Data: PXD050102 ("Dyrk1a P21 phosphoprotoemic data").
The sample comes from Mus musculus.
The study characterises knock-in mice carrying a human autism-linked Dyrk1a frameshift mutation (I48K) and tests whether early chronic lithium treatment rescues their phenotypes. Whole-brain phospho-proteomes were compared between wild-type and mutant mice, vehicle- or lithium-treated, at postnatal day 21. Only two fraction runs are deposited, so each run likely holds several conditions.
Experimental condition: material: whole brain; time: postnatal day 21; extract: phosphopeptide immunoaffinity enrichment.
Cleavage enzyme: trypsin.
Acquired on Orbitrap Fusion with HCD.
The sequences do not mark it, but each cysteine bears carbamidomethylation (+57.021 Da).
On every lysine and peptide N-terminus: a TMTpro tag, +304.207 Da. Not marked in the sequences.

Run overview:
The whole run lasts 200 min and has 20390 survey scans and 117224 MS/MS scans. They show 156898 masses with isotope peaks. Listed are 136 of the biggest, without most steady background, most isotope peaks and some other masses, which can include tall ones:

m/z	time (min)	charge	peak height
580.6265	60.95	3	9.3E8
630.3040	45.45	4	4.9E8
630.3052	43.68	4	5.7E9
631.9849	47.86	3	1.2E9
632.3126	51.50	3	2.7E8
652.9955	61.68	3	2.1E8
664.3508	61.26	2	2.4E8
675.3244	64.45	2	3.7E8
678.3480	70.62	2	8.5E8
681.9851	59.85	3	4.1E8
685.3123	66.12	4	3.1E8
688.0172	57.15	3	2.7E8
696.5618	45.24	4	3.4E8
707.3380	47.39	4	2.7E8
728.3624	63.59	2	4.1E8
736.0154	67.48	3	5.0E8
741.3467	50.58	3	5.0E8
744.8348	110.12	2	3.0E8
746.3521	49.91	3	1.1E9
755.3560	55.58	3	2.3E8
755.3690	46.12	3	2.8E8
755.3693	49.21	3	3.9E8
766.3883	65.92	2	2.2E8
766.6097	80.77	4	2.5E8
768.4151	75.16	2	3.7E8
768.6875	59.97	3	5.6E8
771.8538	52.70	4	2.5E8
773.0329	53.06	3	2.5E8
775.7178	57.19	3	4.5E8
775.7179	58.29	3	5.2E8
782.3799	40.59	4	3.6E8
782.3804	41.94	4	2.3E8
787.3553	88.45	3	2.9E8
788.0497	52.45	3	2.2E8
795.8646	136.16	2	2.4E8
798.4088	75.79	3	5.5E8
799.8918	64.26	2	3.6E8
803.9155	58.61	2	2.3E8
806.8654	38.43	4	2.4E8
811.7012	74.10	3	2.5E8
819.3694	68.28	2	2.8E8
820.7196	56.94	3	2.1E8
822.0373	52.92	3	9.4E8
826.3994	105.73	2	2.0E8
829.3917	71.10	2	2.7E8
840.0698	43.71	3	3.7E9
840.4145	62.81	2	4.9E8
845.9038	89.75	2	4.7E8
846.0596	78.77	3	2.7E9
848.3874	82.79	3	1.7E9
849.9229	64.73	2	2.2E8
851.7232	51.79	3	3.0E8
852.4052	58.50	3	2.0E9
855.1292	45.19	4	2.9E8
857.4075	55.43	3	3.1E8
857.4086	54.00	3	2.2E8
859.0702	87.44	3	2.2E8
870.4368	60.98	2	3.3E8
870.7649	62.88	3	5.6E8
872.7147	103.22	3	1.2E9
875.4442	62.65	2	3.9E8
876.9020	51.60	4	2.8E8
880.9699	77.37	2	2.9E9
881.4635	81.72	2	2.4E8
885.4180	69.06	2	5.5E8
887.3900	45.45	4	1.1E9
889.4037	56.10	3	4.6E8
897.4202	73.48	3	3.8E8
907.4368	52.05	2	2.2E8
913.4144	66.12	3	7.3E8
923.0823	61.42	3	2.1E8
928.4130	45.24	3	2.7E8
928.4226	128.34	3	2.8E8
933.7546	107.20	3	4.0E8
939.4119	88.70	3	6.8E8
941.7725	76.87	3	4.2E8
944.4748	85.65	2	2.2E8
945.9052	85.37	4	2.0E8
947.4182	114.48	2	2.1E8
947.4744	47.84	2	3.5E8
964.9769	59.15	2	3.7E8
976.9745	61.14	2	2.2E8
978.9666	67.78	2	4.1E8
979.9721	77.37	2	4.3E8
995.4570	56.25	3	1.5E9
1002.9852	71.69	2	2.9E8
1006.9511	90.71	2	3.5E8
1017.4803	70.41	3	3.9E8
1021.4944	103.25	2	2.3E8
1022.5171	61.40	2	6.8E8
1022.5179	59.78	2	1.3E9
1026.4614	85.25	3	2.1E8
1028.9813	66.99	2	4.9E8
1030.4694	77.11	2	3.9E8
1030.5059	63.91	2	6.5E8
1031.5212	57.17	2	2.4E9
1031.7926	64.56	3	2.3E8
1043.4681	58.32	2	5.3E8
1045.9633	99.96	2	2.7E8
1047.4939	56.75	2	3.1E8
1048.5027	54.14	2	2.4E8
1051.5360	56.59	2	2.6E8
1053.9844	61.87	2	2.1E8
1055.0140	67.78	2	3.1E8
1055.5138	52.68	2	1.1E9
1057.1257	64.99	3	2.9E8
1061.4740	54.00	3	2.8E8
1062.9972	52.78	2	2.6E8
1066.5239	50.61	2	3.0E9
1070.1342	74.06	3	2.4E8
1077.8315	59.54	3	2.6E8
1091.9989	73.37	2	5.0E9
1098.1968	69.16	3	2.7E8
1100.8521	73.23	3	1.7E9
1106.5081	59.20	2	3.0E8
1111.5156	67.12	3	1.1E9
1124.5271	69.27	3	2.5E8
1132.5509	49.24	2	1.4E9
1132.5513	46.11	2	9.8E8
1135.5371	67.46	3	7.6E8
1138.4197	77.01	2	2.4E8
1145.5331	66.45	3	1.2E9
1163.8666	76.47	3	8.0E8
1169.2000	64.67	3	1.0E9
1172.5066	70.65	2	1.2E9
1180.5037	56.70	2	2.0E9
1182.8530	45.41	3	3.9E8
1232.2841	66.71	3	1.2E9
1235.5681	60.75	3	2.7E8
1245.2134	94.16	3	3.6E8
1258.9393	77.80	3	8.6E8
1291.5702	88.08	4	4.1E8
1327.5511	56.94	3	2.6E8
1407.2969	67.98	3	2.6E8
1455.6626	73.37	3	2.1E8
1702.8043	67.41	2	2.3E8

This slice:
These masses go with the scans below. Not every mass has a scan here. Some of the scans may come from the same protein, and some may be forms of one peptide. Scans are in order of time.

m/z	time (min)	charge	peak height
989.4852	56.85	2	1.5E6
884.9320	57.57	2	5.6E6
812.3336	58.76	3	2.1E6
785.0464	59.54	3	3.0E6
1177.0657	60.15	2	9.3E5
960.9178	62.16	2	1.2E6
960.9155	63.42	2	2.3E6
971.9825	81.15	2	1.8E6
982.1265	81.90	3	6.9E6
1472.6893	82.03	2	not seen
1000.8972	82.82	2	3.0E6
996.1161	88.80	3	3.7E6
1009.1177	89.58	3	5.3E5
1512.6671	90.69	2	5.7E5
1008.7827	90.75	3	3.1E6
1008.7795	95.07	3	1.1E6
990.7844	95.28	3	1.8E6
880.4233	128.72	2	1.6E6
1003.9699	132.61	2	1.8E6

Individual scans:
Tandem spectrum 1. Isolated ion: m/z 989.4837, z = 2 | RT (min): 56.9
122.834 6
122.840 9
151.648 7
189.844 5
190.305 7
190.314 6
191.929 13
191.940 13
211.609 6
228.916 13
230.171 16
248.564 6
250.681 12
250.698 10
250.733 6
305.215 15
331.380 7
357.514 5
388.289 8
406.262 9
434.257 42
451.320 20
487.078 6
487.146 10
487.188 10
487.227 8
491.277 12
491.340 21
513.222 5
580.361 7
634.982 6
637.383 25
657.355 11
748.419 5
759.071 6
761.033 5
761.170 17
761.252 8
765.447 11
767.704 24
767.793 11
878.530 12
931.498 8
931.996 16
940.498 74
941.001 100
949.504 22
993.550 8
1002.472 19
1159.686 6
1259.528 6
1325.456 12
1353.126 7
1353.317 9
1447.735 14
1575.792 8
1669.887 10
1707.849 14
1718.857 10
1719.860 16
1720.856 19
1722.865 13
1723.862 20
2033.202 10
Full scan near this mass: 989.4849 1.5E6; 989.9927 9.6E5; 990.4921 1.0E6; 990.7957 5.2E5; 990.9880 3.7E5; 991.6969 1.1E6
Ion assignments: 451.320 (y1) | 580.361 (y2) | 637.383 (y3) | 765.447 (y4) | 878.530 (y5) | 993.550 (y6) | 434.257 (b1) | 491.277 (b2) | 748.419 (y4-NH3) | 657.355 (b4-H3PO4) | 1002.472 (b7-H3PO4) | 406.262 (a1) | 940.498 (precursor-H3PO4^2) | 305.215 (tag ion) | 941.001 (precursor-H3PO4^2 iso1)
Putative peptide: EGPS[+79.9663]TEDIQGEK - 80% or EGPST[+79.9663]EDIQGEK - 20%

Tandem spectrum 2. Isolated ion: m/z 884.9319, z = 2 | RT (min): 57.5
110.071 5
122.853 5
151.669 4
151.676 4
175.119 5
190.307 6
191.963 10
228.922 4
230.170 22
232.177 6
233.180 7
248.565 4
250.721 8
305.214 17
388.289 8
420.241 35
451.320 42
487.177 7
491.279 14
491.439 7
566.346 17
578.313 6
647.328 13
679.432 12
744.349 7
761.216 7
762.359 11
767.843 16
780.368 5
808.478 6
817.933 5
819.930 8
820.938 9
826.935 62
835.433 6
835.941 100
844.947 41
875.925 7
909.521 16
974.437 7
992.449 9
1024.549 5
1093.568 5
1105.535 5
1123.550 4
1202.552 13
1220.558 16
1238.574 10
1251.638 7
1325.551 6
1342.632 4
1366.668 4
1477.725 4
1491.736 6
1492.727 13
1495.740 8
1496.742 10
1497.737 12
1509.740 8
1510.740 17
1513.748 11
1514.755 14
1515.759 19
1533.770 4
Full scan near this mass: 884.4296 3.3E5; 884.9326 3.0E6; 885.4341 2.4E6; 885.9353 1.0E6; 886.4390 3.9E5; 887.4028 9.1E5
Ion assignments: 451.320 (y1) | 566.346 (y2) | 679.432 (y3) | 808.478 (y4) | 909.521 (y5) | 1024.549 (y6) | 420.241 (b1) | 491.279 (b2) | 578.313 (b3) | 1093.568 (y7-H3PO4) | 1251.638 (y9-H3PO4) | 647.328 (b4-H3PO4) | 762.359 (b5-H3PO4) | 992.449 (b7-H3PO4) | 1105.535 (b8-H3PO4) | 1220.558 (b9-H3PO4) | 835.941 (precursor-H3PO4^2) | 875.925 (precursor-H2O^2) | 305.214 (tag ion)
Putative peptide: DASS[+79.9663]DTELDK - 98%

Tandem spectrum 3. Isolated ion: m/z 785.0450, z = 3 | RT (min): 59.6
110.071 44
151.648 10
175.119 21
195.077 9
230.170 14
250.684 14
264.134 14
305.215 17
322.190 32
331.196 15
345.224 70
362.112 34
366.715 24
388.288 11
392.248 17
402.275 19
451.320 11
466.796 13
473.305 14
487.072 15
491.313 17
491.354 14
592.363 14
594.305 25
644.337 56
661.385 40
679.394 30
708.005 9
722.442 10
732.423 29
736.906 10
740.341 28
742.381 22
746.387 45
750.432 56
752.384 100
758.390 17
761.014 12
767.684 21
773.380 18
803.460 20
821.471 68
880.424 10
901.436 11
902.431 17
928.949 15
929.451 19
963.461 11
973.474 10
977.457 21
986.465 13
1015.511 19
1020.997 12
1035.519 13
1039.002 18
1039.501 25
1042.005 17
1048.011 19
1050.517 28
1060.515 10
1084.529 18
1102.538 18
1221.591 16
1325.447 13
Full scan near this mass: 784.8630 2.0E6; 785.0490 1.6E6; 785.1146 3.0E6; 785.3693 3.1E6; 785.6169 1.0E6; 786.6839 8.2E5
Ion assignments: 451.320 (y1) | 402.275 (y4^2) | 466.796 (y5^2) | 392.248 (b1) | 594.305 (b3) | 752.384 (precursor-H3PO4^3) | 305.215 (tag ion)
Putative peptide: SSDWS[+79.9663]SEEEEPVRK - 55% or SSDWSS[+79.9663]EEEEPVRK - 30%

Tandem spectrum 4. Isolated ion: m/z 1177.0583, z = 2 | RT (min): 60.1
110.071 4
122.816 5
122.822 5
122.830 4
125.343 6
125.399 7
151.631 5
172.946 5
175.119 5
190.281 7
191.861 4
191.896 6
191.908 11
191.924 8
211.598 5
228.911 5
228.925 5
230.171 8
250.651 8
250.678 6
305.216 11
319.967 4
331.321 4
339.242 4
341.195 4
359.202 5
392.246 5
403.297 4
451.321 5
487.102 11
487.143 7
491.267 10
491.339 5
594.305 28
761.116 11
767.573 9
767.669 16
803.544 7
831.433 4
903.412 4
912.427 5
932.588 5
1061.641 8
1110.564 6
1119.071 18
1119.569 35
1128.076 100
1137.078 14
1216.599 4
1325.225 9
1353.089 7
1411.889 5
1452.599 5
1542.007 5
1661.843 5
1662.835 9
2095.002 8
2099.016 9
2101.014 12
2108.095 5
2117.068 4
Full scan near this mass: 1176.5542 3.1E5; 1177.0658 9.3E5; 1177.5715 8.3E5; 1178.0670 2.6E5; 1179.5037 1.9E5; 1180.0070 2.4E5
Ion assignments: 451.321 (y1) | 803.544 (y4) | 932.588 (y5) | 1061.641 (y6) | 392.246 (b1) | 594.305 (b3) | 1661.843 (y11-H3PO4) | 831.433 (y11-H3PO4^2) | 1452.599 (b10-H3PO4) | 1128.076 (precursor-H3PO4^2) | 305.216 (tag ion) | 1662.835 (y11-H3PO4 iso1)
Putative peptide: SSDWS[+79.9663]SEEEEPVRK - 60% or SSDWSS[+79.9663]EEEEPVRK - 30%

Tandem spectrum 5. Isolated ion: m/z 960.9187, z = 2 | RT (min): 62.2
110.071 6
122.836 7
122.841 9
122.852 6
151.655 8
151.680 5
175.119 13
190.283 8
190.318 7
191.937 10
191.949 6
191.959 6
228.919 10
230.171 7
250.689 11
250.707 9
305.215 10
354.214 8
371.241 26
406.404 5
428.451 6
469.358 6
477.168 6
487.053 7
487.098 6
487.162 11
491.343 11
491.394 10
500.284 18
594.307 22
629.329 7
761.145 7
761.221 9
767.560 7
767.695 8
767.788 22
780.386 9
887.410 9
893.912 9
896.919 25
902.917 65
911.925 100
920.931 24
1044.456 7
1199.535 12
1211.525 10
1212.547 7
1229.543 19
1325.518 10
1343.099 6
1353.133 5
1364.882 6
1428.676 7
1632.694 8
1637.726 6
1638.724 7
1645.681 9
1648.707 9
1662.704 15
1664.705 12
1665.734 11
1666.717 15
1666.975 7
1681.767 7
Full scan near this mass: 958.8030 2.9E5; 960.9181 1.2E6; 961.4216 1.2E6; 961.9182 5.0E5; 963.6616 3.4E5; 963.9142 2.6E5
Ion assignments: 175.119 (y1) | 371.241 (y3) | 500.284 (y4) | 629.329 (y5) | 887.410 (y7) | 594.307 (b3) | 780.386 (b4) | 354.214 (y3-NH3) | 1229.543 (y10-H3PO4) | 911.925 (precursor-H3PO4^2) | 305.215 (tag ion)
Putative peptide: SSDWSS[+79.9663]EEEEPVR - 60% or SSDWS[+79.9663]SEEEEPVR - 35%

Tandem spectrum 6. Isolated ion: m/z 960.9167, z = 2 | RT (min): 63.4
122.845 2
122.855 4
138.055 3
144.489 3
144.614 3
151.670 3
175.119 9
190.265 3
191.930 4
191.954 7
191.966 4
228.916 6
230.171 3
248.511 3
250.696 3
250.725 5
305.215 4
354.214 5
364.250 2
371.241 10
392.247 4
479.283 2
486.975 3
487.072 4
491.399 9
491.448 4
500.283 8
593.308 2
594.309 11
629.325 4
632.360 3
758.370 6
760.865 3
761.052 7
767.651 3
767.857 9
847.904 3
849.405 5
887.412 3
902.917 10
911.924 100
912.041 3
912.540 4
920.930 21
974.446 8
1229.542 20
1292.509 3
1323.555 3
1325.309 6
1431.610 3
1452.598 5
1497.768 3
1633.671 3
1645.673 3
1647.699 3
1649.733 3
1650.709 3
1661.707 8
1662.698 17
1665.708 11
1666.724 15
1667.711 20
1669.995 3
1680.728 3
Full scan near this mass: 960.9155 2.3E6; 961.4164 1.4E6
Ion assignments: 175.119 (y1) | 371.241 (y3) | 500.283 (y4) | 629.325 (y5) | 758.370 (y6) | 887.412 (y7) | 974.446 (y8) | 392.247 (b1) | 479.283 (b2) | 594.309 (b3) | 1292.509 (b8) | 354.214 (y3-NH3) | 1229.542 (y10-H3PO4) | 1431.610 (y12-H3PO4) | 849.405 (b5-H3PO4) | 364.250 (a1) | 911.924 (precursor-H3PO4^2) | 305.215 (tag ion)
Putative peptide: SSDWS[+79.9663]SEEEEPVR - 99%

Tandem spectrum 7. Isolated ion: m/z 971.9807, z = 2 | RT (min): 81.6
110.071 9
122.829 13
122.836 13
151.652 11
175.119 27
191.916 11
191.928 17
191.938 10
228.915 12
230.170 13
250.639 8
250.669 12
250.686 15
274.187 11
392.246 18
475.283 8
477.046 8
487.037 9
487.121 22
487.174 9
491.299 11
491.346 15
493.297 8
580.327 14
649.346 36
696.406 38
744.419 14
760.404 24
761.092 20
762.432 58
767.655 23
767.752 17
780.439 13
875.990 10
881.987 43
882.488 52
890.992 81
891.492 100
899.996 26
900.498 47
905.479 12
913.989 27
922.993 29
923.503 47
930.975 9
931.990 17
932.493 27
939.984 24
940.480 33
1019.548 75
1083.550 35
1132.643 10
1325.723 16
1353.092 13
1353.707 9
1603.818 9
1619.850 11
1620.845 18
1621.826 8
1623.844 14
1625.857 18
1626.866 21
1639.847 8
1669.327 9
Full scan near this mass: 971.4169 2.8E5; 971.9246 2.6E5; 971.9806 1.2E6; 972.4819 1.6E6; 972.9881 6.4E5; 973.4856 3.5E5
Ion assignments: 175.119 (y1) | 274.187 (y2) | 760.404 (y6) | 1083.550 (y9) | 392.246 (b1) | 493.297 (b2) | 580.327 (b3) | 696.406 (y6-CH4SO) | 1019.548 (y9-CH4SO) | 1132.643 (y10-CH4SO) | 475.283 (b2-H2O) | 649.346 (b4-H3PO4) | 762.432 (b5-H3PO4) | 922.993 (precursor-H3PO4^2) | 939.984 (precursor-CH4SO^2) | 940.480 (precursor-CH4SO^2 iso1)
Putative peptide: STSS[+79.9663]LPPEPM[+15.9949]EIVR - 98%

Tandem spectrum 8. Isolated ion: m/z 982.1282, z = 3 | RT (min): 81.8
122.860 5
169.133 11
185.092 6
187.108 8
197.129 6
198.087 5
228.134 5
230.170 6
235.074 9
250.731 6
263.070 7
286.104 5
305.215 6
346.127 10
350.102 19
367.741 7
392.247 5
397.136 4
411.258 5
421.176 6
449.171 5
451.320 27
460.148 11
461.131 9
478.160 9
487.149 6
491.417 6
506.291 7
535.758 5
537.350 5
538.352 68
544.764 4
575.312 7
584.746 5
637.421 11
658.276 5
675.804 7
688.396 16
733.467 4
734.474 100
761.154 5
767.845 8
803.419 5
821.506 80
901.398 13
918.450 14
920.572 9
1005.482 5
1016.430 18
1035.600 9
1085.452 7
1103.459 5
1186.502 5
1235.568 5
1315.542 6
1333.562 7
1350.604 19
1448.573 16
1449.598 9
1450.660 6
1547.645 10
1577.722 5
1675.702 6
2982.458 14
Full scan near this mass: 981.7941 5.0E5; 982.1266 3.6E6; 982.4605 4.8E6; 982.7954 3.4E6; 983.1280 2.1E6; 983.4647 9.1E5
Ion assignments: 451.320 (y1) | 538.352 (y2) | 637.421 (y3) | 734.474 (y4) | 367.741 (y4^2) | 821.506 (y5) | 411.258 (y5^2) | 920.572 (y6) | 1035.600 (y7) | 392.247 (b1) | 506.291 (b2) | 901.398 (b5) | 1016.430 (b6) | 1103.459 (b7) | 1448.573 (b10) | 1547.645 (b11) | 1675.702 (b12) | 575.312 (b3-H3PO4) | 688.396 (b4-H3PO4) | 803.419 (b5-H3PO4) | 918.450 (b6-H3PO4) | 1005.482 (b7-H3PO4) | 1085.452 (b7-H2O) | 1186.502 (b8-H2O) | 1235.568 (b9-H3PO4) | 1315.542 (b9-H2O) | 1350.604 (b10-H3PO4) | 1577.722 (b12-H3PO4) | 169.133 (internal PV-CO) | 185.092 (internal SP) | 187.108 (internal VS) | 197.129 (internal PV) | 228.134 (internal VQ) | 235.074 (internal SM[+15.9949]) | 263.070 (internal M[+15.9949]D) | 346.127 (internal TED) | 350.102 (internal SM[+15.9949]D) | 449.171 (internal SM[+15.9949]DV) | 478.160 (internal QSM[+15.9949]D) | 305.215 (tag ion)
Putative peptide: SNS[+79.9663]LDDSTEDVQSM[+15.9949]DVSPVSK - 99%

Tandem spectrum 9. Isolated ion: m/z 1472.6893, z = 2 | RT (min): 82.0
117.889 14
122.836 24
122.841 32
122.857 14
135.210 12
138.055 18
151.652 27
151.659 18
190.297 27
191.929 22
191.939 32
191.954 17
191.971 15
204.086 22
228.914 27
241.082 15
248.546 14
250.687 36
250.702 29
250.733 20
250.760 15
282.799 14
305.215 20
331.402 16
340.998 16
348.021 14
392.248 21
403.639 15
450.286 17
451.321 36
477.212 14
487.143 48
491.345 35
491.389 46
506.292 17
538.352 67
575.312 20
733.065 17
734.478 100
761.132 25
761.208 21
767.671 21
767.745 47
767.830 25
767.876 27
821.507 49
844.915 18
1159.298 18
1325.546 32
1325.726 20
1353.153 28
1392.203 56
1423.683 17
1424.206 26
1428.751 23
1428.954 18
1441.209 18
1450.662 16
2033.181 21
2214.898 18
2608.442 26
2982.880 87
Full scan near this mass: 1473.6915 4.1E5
The same neutral mass as scan 8, at another charge and at about the same time. Recurring here: scan 8's b1, b2, y1, y2, y4 and y5.
Ion assignments: 451.321 (y1) | 538.352 (y2) | 734.478 (y4) | 821.507 (y5) | 392.248 (b1) | 506.292 (b2) | 575.312 (b3-H3PO4) | 1423.683 (precursor-H3PO4^2) | 305.215 (tag ion)
Putative peptide: SNS[+79.9663]LDDSTEDVQSM[+15.9949]DVSPVSK - 75% or SNSLDDS[+79.9663]TEDVQSM[+15.9949]DVSPVSK - 5% or another sequence or form - 20%

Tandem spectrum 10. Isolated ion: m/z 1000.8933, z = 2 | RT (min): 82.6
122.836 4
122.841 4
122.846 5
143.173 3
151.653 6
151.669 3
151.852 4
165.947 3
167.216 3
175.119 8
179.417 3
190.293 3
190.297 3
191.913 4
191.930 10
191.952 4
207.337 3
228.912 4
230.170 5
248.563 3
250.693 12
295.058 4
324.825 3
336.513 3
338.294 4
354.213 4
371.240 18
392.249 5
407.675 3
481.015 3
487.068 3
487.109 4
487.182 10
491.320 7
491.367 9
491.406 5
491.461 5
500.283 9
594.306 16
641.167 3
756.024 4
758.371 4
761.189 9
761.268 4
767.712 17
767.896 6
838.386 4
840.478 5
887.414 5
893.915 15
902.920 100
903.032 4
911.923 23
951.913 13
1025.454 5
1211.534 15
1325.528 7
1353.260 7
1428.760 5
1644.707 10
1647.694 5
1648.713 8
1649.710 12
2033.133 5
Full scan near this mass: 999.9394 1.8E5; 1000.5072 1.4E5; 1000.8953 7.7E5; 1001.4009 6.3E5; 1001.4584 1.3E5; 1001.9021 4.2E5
Compared with scan 6, the neutral mass is about 79.95 Da heavier. Shared peaks include scan 6's b1, b3, y1, y3, y4, y6 and y7.
Ion assignments: 175.119 (y1) | 371.240 (y3) | 500.283 (y4) | 758.371 (y6) | 887.414 (y7) | 392.249 (b1) | 594.306 (b3) | 354.213 (y3-NH3) | 951.913 (precursor-H3PO4^2)
Putative peptide: SSDWS[+79.9663]S[+79.9663]EEEEPVR - 98%

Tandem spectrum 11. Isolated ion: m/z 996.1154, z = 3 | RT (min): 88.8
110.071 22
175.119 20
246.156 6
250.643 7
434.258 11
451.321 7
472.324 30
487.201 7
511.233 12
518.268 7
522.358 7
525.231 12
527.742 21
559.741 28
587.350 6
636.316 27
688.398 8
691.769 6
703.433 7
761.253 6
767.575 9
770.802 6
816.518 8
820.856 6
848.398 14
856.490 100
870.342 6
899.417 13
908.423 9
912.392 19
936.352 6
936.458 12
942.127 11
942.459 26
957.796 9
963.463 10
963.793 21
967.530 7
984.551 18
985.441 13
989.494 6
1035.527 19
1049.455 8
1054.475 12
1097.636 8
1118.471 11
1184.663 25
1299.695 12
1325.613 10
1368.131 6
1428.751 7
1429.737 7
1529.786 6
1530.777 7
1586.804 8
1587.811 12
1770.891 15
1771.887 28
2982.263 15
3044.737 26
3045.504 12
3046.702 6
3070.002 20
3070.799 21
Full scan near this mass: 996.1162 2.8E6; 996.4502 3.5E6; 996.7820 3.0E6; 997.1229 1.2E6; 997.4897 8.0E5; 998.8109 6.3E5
Ion assignments: 175.119 (y1) | 246.156 (y2) | 472.324 (y4) | 587.350 (y5) | 688.398 (y6) | 856.490 (y8) | 984.551 (y9) | 1097.636 (y10) | 1184.663 (y11) | 1299.695 (y12) | 1428.751 (y13) | 1529.786 (y14) | 1586.804 (y15) | 1770.891 (y17) | 434.258 (b1) | 636.316 (b3) | 912.392 (b5) | 1049.455 (b6) | 525.231 (b6^2) | 967.530 (y9-NH3) | 848.398 (b5-CH4SO) | 1118.471 (b7-H3PO4) | 559.741 (b7-H3PO4^2) | 691.769 (b9-H2O^2) | 770.802 (b11-H2O^2) | 936.352 (b14-H2O^2) | 963.463 (precursor-H3PO4^3) | 110.071 (immonium H) | 963.793 (precursor-H3PO4^3 iso1) | 1530.777 (y14 iso1) | 1587.811 (y15 iso1) | 1771.887 (y17 iso1)
Putative peptide: ESDM[+15.9949]EHS[+79.9663]PSGTEDSLQPATDLLAR - 99%

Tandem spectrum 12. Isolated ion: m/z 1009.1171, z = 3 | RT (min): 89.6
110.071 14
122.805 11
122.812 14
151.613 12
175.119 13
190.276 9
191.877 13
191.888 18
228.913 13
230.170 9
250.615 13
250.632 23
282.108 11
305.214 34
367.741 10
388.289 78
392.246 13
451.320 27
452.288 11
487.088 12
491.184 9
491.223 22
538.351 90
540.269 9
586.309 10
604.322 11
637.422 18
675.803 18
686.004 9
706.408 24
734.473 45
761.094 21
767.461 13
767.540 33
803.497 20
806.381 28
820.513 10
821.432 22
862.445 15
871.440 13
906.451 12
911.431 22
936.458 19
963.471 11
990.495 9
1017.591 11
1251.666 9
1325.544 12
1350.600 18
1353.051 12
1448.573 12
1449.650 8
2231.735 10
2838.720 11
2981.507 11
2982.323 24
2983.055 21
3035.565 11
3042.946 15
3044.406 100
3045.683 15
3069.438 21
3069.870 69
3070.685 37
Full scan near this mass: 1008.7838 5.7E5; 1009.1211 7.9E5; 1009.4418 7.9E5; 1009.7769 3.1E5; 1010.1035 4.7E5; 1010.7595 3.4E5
Ion assignments: 451.320 (y1) | 538.351 (y2) | 637.422 (y3) | 734.473 (y4) | 367.741 (y4^2) | 392.246 (b1) | 706.408 (b4) | 821.432 (b5) | 936.458 (b6) | 1448.573 (b10) | 803.497 (y5-H3PO4) | 1017.591 (y7-H3PO4) | 1251.666 (y9-H3PO4) | 1350.600 (b10-H3PO4) | 305.214 (tag ion)
Putative peptide: SNSLDDS[+79.9663]TEDVQSM[+15.9949]DVS[+79.9663]PVSK at M+1 - 70% or SNSLDDST[+79.9663]EDVQSM[+15.9949]DVS[+79.9663]PVSK at M+1 - 30%

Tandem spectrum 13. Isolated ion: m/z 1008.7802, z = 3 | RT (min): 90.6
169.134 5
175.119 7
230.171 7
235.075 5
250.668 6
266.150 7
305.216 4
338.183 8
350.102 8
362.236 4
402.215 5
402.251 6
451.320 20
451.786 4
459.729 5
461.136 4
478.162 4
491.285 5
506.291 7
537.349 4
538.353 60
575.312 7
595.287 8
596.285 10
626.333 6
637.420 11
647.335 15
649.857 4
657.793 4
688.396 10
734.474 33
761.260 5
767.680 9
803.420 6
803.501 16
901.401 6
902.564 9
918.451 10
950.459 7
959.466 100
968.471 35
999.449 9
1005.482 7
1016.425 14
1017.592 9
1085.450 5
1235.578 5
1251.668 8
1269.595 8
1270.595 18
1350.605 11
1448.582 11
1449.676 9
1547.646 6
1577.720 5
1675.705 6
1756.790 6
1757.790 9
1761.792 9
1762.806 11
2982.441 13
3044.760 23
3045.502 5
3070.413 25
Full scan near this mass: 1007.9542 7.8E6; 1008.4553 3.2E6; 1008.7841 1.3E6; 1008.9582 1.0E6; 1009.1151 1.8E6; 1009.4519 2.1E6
Compared with scan 8, this peptide measures about 79.96 Da heavier. Recurring here: scan 8's b6, b10, b11, b12, y1, y2, y3 and y4.
Ion assignments: 451.320 (y1) | 538.353 (y2) | 637.420 (y3) | 734.474 (y4) | 506.291 (b2) | 901.401 (b5) | 1016.425 (b6) | 1448.582 (b10) | 1547.646 (b11) | 1675.705 (b12) | 803.501 (y5-H3PO4) | 402.251 (y5-H3PO4^2) | 902.564 (y6-H3PO4) | 451.786 (y6-H3PO4^2) | 1017.592 (y7-H3PO4) | 1251.668 (y9-H3PO4) | 626.333 (y9-H3PO4^2) | 575.312 (b3-H3PO4) | 688.396 (b4-H3PO4) | 803.420 (b5-H3PO4) | 918.451 (b6-H3PO4) | 1005.482 (b7-H3PO4) | 1085.450 (b7-H2O) | 1235.578 (b9-H3PO4) | 1350.605 (b10-H3PO4) | 1449.676 (b11-H3PO4) | 1577.720 (b12-H3PO4) | 235.075 (internal SM[+15.9949]) | 350.102 (internal SM[+15.9949]D) | 478.162 (internal QSM[+15.9949]D) | 305.216 (tag ion)
Putative peptide: SNS[+79.9663]LDDSTEDVQSM[+15.9949]DVS[+79.9663]PVSK - 95%

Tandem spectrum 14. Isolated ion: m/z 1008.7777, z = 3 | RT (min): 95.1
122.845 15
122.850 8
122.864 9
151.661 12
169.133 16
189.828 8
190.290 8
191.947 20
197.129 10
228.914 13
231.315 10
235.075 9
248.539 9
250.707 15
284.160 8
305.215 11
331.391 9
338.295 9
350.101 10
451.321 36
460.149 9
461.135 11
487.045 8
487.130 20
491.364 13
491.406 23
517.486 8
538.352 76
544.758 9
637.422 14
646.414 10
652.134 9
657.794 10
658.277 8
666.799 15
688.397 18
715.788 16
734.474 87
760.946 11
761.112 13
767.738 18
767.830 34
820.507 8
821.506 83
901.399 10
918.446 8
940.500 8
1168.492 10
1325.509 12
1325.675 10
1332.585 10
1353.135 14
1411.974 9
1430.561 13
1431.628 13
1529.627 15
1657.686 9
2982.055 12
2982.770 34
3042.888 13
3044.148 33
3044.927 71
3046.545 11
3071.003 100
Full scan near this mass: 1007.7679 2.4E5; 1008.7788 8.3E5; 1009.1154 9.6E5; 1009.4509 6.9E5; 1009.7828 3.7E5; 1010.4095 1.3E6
Ion assignments: 451.321 (y1) | 538.352 (y2) | 637.422 (y3) | 734.474 (y4) | 821.506 (y5) | 901.399 (b5) | 688.397 (b4-H3PO4) | 918.446 (b6-H3PO4) | 1430.561 (b10-H3PO4) | 1529.627 (b11-H3PO4) | 1657.686 (b12-H3PO4) | 284.160 (internal VSP) | 350.101 (internal SM[+15.9949]D) | 305.215 (tag ion)
Putative peptide: S[+79.9663]NSLDDS[+79.9663]TEDVQSM[+15.9949]DVSPVSK - 40% or SNS[+79.9663]LDDS[+79.9663]TEDVQSM[+15.9949]DVSPVSK - 35% or SNS[+79.9663]LDDST[+79.9663]EDVQSM[+15.9949]DVSPVSK - 10% or S[+79.9663]NSLDDST[+79.9663]EDVQSM[+15.9949]DVSPVSK - 10%

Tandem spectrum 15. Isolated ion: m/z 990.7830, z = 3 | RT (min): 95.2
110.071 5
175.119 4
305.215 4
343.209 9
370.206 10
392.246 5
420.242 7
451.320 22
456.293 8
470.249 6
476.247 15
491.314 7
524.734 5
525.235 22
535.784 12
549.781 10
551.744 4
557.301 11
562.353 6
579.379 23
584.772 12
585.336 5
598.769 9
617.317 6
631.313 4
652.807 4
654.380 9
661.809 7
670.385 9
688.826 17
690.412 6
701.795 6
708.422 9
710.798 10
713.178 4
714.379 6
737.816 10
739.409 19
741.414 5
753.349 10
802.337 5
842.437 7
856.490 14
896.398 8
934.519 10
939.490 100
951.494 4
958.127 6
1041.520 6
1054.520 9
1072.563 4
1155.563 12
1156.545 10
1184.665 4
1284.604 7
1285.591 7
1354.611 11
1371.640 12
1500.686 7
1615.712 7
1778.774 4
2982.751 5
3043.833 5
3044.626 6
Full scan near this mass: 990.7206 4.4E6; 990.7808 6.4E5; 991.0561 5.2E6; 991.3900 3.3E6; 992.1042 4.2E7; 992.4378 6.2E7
Ion assignments: 451.320 (y1) | 579.379 (y3) | 708.422 (y4) | 392.246 (b1) | 491.314 (y2-NH3) | 562.353 (y3-NH3) | 690.412 (y4-H2O) | 476.247 (y6-NH3^2) | 958.127 (precursor-H3PO4^3) | 305.215 (tag ion)
Putative peptide: ST[+79.9663]SDNREEAEATPETEMEAGK - 80% or another sequence or form - 20%

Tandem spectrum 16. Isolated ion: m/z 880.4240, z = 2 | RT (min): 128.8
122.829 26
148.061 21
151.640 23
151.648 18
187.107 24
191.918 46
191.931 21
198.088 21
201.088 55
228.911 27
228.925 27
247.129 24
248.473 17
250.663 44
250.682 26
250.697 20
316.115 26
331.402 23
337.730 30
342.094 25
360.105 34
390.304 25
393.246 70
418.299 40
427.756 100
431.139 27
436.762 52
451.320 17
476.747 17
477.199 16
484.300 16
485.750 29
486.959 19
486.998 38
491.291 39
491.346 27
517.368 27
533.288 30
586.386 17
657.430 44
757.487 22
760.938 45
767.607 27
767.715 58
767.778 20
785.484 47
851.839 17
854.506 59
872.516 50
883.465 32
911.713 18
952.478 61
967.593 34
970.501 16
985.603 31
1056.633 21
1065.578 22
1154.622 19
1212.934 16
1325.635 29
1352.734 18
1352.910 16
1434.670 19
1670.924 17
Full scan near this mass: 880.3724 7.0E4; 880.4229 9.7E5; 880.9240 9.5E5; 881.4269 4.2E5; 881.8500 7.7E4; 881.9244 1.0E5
Ion assignments: 148.061 (y1) | 247.129 (y2) | 418.299 (b1) | 517.368 (b2) | 883.465 (b5) | 970.501 (b6) | 1154.622 (b8) | 586.386 (b3-H3PO4) | 657.430 (b4-H3PO4) | 785.484 (b5-H3PO4) | 872.516 (b6-H3PO4) | 952.478 (b6-H2O) | 985.603 (b7-H3PO4) | 1065.578 (b7-H2O) | 1056.633 (b8-H3PO4) | 390.304 (a1) | 316.115 (internal AED) | 342.094 (internal EDD-H2O) | 360.105 (internal EDD) | 431.139 (internal AEDD)
Putative peptide: IVS[+79.9663]AQSLAEDDVE - 99%

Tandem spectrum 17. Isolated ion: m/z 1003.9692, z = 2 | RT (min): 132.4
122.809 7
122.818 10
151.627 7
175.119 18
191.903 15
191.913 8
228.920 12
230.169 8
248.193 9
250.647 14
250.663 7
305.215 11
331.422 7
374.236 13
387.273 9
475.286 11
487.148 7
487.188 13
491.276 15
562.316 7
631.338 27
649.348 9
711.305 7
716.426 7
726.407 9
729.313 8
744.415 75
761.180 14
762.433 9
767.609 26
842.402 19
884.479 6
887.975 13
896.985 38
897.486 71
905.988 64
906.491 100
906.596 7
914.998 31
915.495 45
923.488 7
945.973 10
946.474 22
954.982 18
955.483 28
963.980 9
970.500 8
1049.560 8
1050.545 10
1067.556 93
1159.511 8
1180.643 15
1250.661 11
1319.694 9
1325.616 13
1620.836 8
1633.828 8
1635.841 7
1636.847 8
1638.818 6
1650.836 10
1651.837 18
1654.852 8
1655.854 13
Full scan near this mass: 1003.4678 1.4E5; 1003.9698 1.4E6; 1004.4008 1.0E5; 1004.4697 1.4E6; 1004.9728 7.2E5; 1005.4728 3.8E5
Ion assignments: 175.119 (y1) | 387.273 (y3) | 744.415 (y6) | 970.500 (y8) | 1067.556 (y9) | 1180.643 (y10) | 726.407 (y6-H2O) | 475.286 (b2-H3PO4) | 562.316 (b3-H3PO4) | 729.313 (b4-H3PO4) | 842.402 (b5-H3PO4) | 954.982 (precursor-H3PO4^2) | 487.188 (internal EPME) | 305.215 (tag ion) | 955.483 (precursor-H3PO4^2 iso1)
Putative peptide: S[+79.9663]TSS[+79.9663]LPPEPMEIVR - 85% or ST[+79.9663]SS[+79.9663]LPPEPMEIVR - 5% or STS[+79.9663]S[+79.9663]LPPEPMEIVR - 5%

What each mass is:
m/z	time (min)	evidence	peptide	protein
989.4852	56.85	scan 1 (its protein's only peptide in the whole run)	EGPS[+79.9663]TEDIQGEK (site uncertain)	Dennd4a (rests on one peptide)
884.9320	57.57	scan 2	DASS[+79.9663]DTELDK	Zfpm2
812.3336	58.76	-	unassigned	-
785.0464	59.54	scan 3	SSDWS[+79.9663]SEEEEPVRK (site uncertain)	Atl1
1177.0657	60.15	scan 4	SSDWS[+79.9663]SEEEEPVRK (site uncertain)	Atl1
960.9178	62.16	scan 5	SSDWSS[+79.9663]EEEEPVR (site uncertain)	Atl1
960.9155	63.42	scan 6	SSDWS[+79.9663]SEEEEPVR	Atl1
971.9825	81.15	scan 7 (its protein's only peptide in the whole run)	STSS[+79.9663]LPPEPM[+15.9949]EIVR	Kcnb1 (rests on one peptide)
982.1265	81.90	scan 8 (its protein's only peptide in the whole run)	SNS[+79.9663]LDDSTEDVQSM[+15.9949]DVSPVSK	Map7d2 (rests on one peptide)
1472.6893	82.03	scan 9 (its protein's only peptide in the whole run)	SNS[+79.9663]LDDSTEDVQSM[+15.9949]DVSPVSK (site uncertain)	Map7d2 (rests on one peptide)
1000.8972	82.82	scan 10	SSDWS[+79.9663]S[+79.9663]EEEEPVR	Atl1
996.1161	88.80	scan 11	ESDM[+15.9949]EHS[+79.9663]PSGTEDSLQPATDLLAR	Zfpm2
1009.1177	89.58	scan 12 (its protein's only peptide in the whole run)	SNSLDDS[+79.9663]TEDVQSM[+15.9949]DVS[+79.9663]PVSK at M+1 (site uncertain)	Map7d2 (rests on one peptide)
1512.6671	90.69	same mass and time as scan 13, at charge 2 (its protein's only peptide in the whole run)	SNS[+79.9663]LDDSTEDVQSM[+15.9949]DVS[+79.9663]PVSK	Map7d2 (rests on one peptide)
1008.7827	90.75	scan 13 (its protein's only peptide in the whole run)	SNS[+79.9663]LDDSTEDVQSM[+15.9949]DVS[+79.9663]PVSK	Map7d2 (rests on one peptide)
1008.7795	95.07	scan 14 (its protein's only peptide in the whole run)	S[+79.9663]NSLDDS[+79.9663]TEDVQSM[+15.9949]DVSPVSK (site uncertain)	Map7d2 (rests on one peptide)
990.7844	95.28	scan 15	ST[+79.9663]SDNREEAEATPETEMEAGK (uncertain)	-
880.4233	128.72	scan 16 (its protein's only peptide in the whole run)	IVS[+79.9663]AQSLAEDDVE	Tomm20 (rests on one peptide)
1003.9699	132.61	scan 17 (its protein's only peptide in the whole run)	S[+79.9663]TSS[+79.9663]LPPEPMEIVR (site uncertain)	Kcnb1 (rests on one peptide)

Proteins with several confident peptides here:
- Scans 2 and 11: 2 peptides of Zinc finger protein ZFPM2 (Zfpm2, Q8CCH7). These scans cover residues 394-417 and 431-440 of its 1151 residues.
- Scans 3, 4, 5, 6 and 10: 2 peptides of Atlastin-1 (Atl1, Q8BH66). These scans cover residues 18-31 of its 558 residues.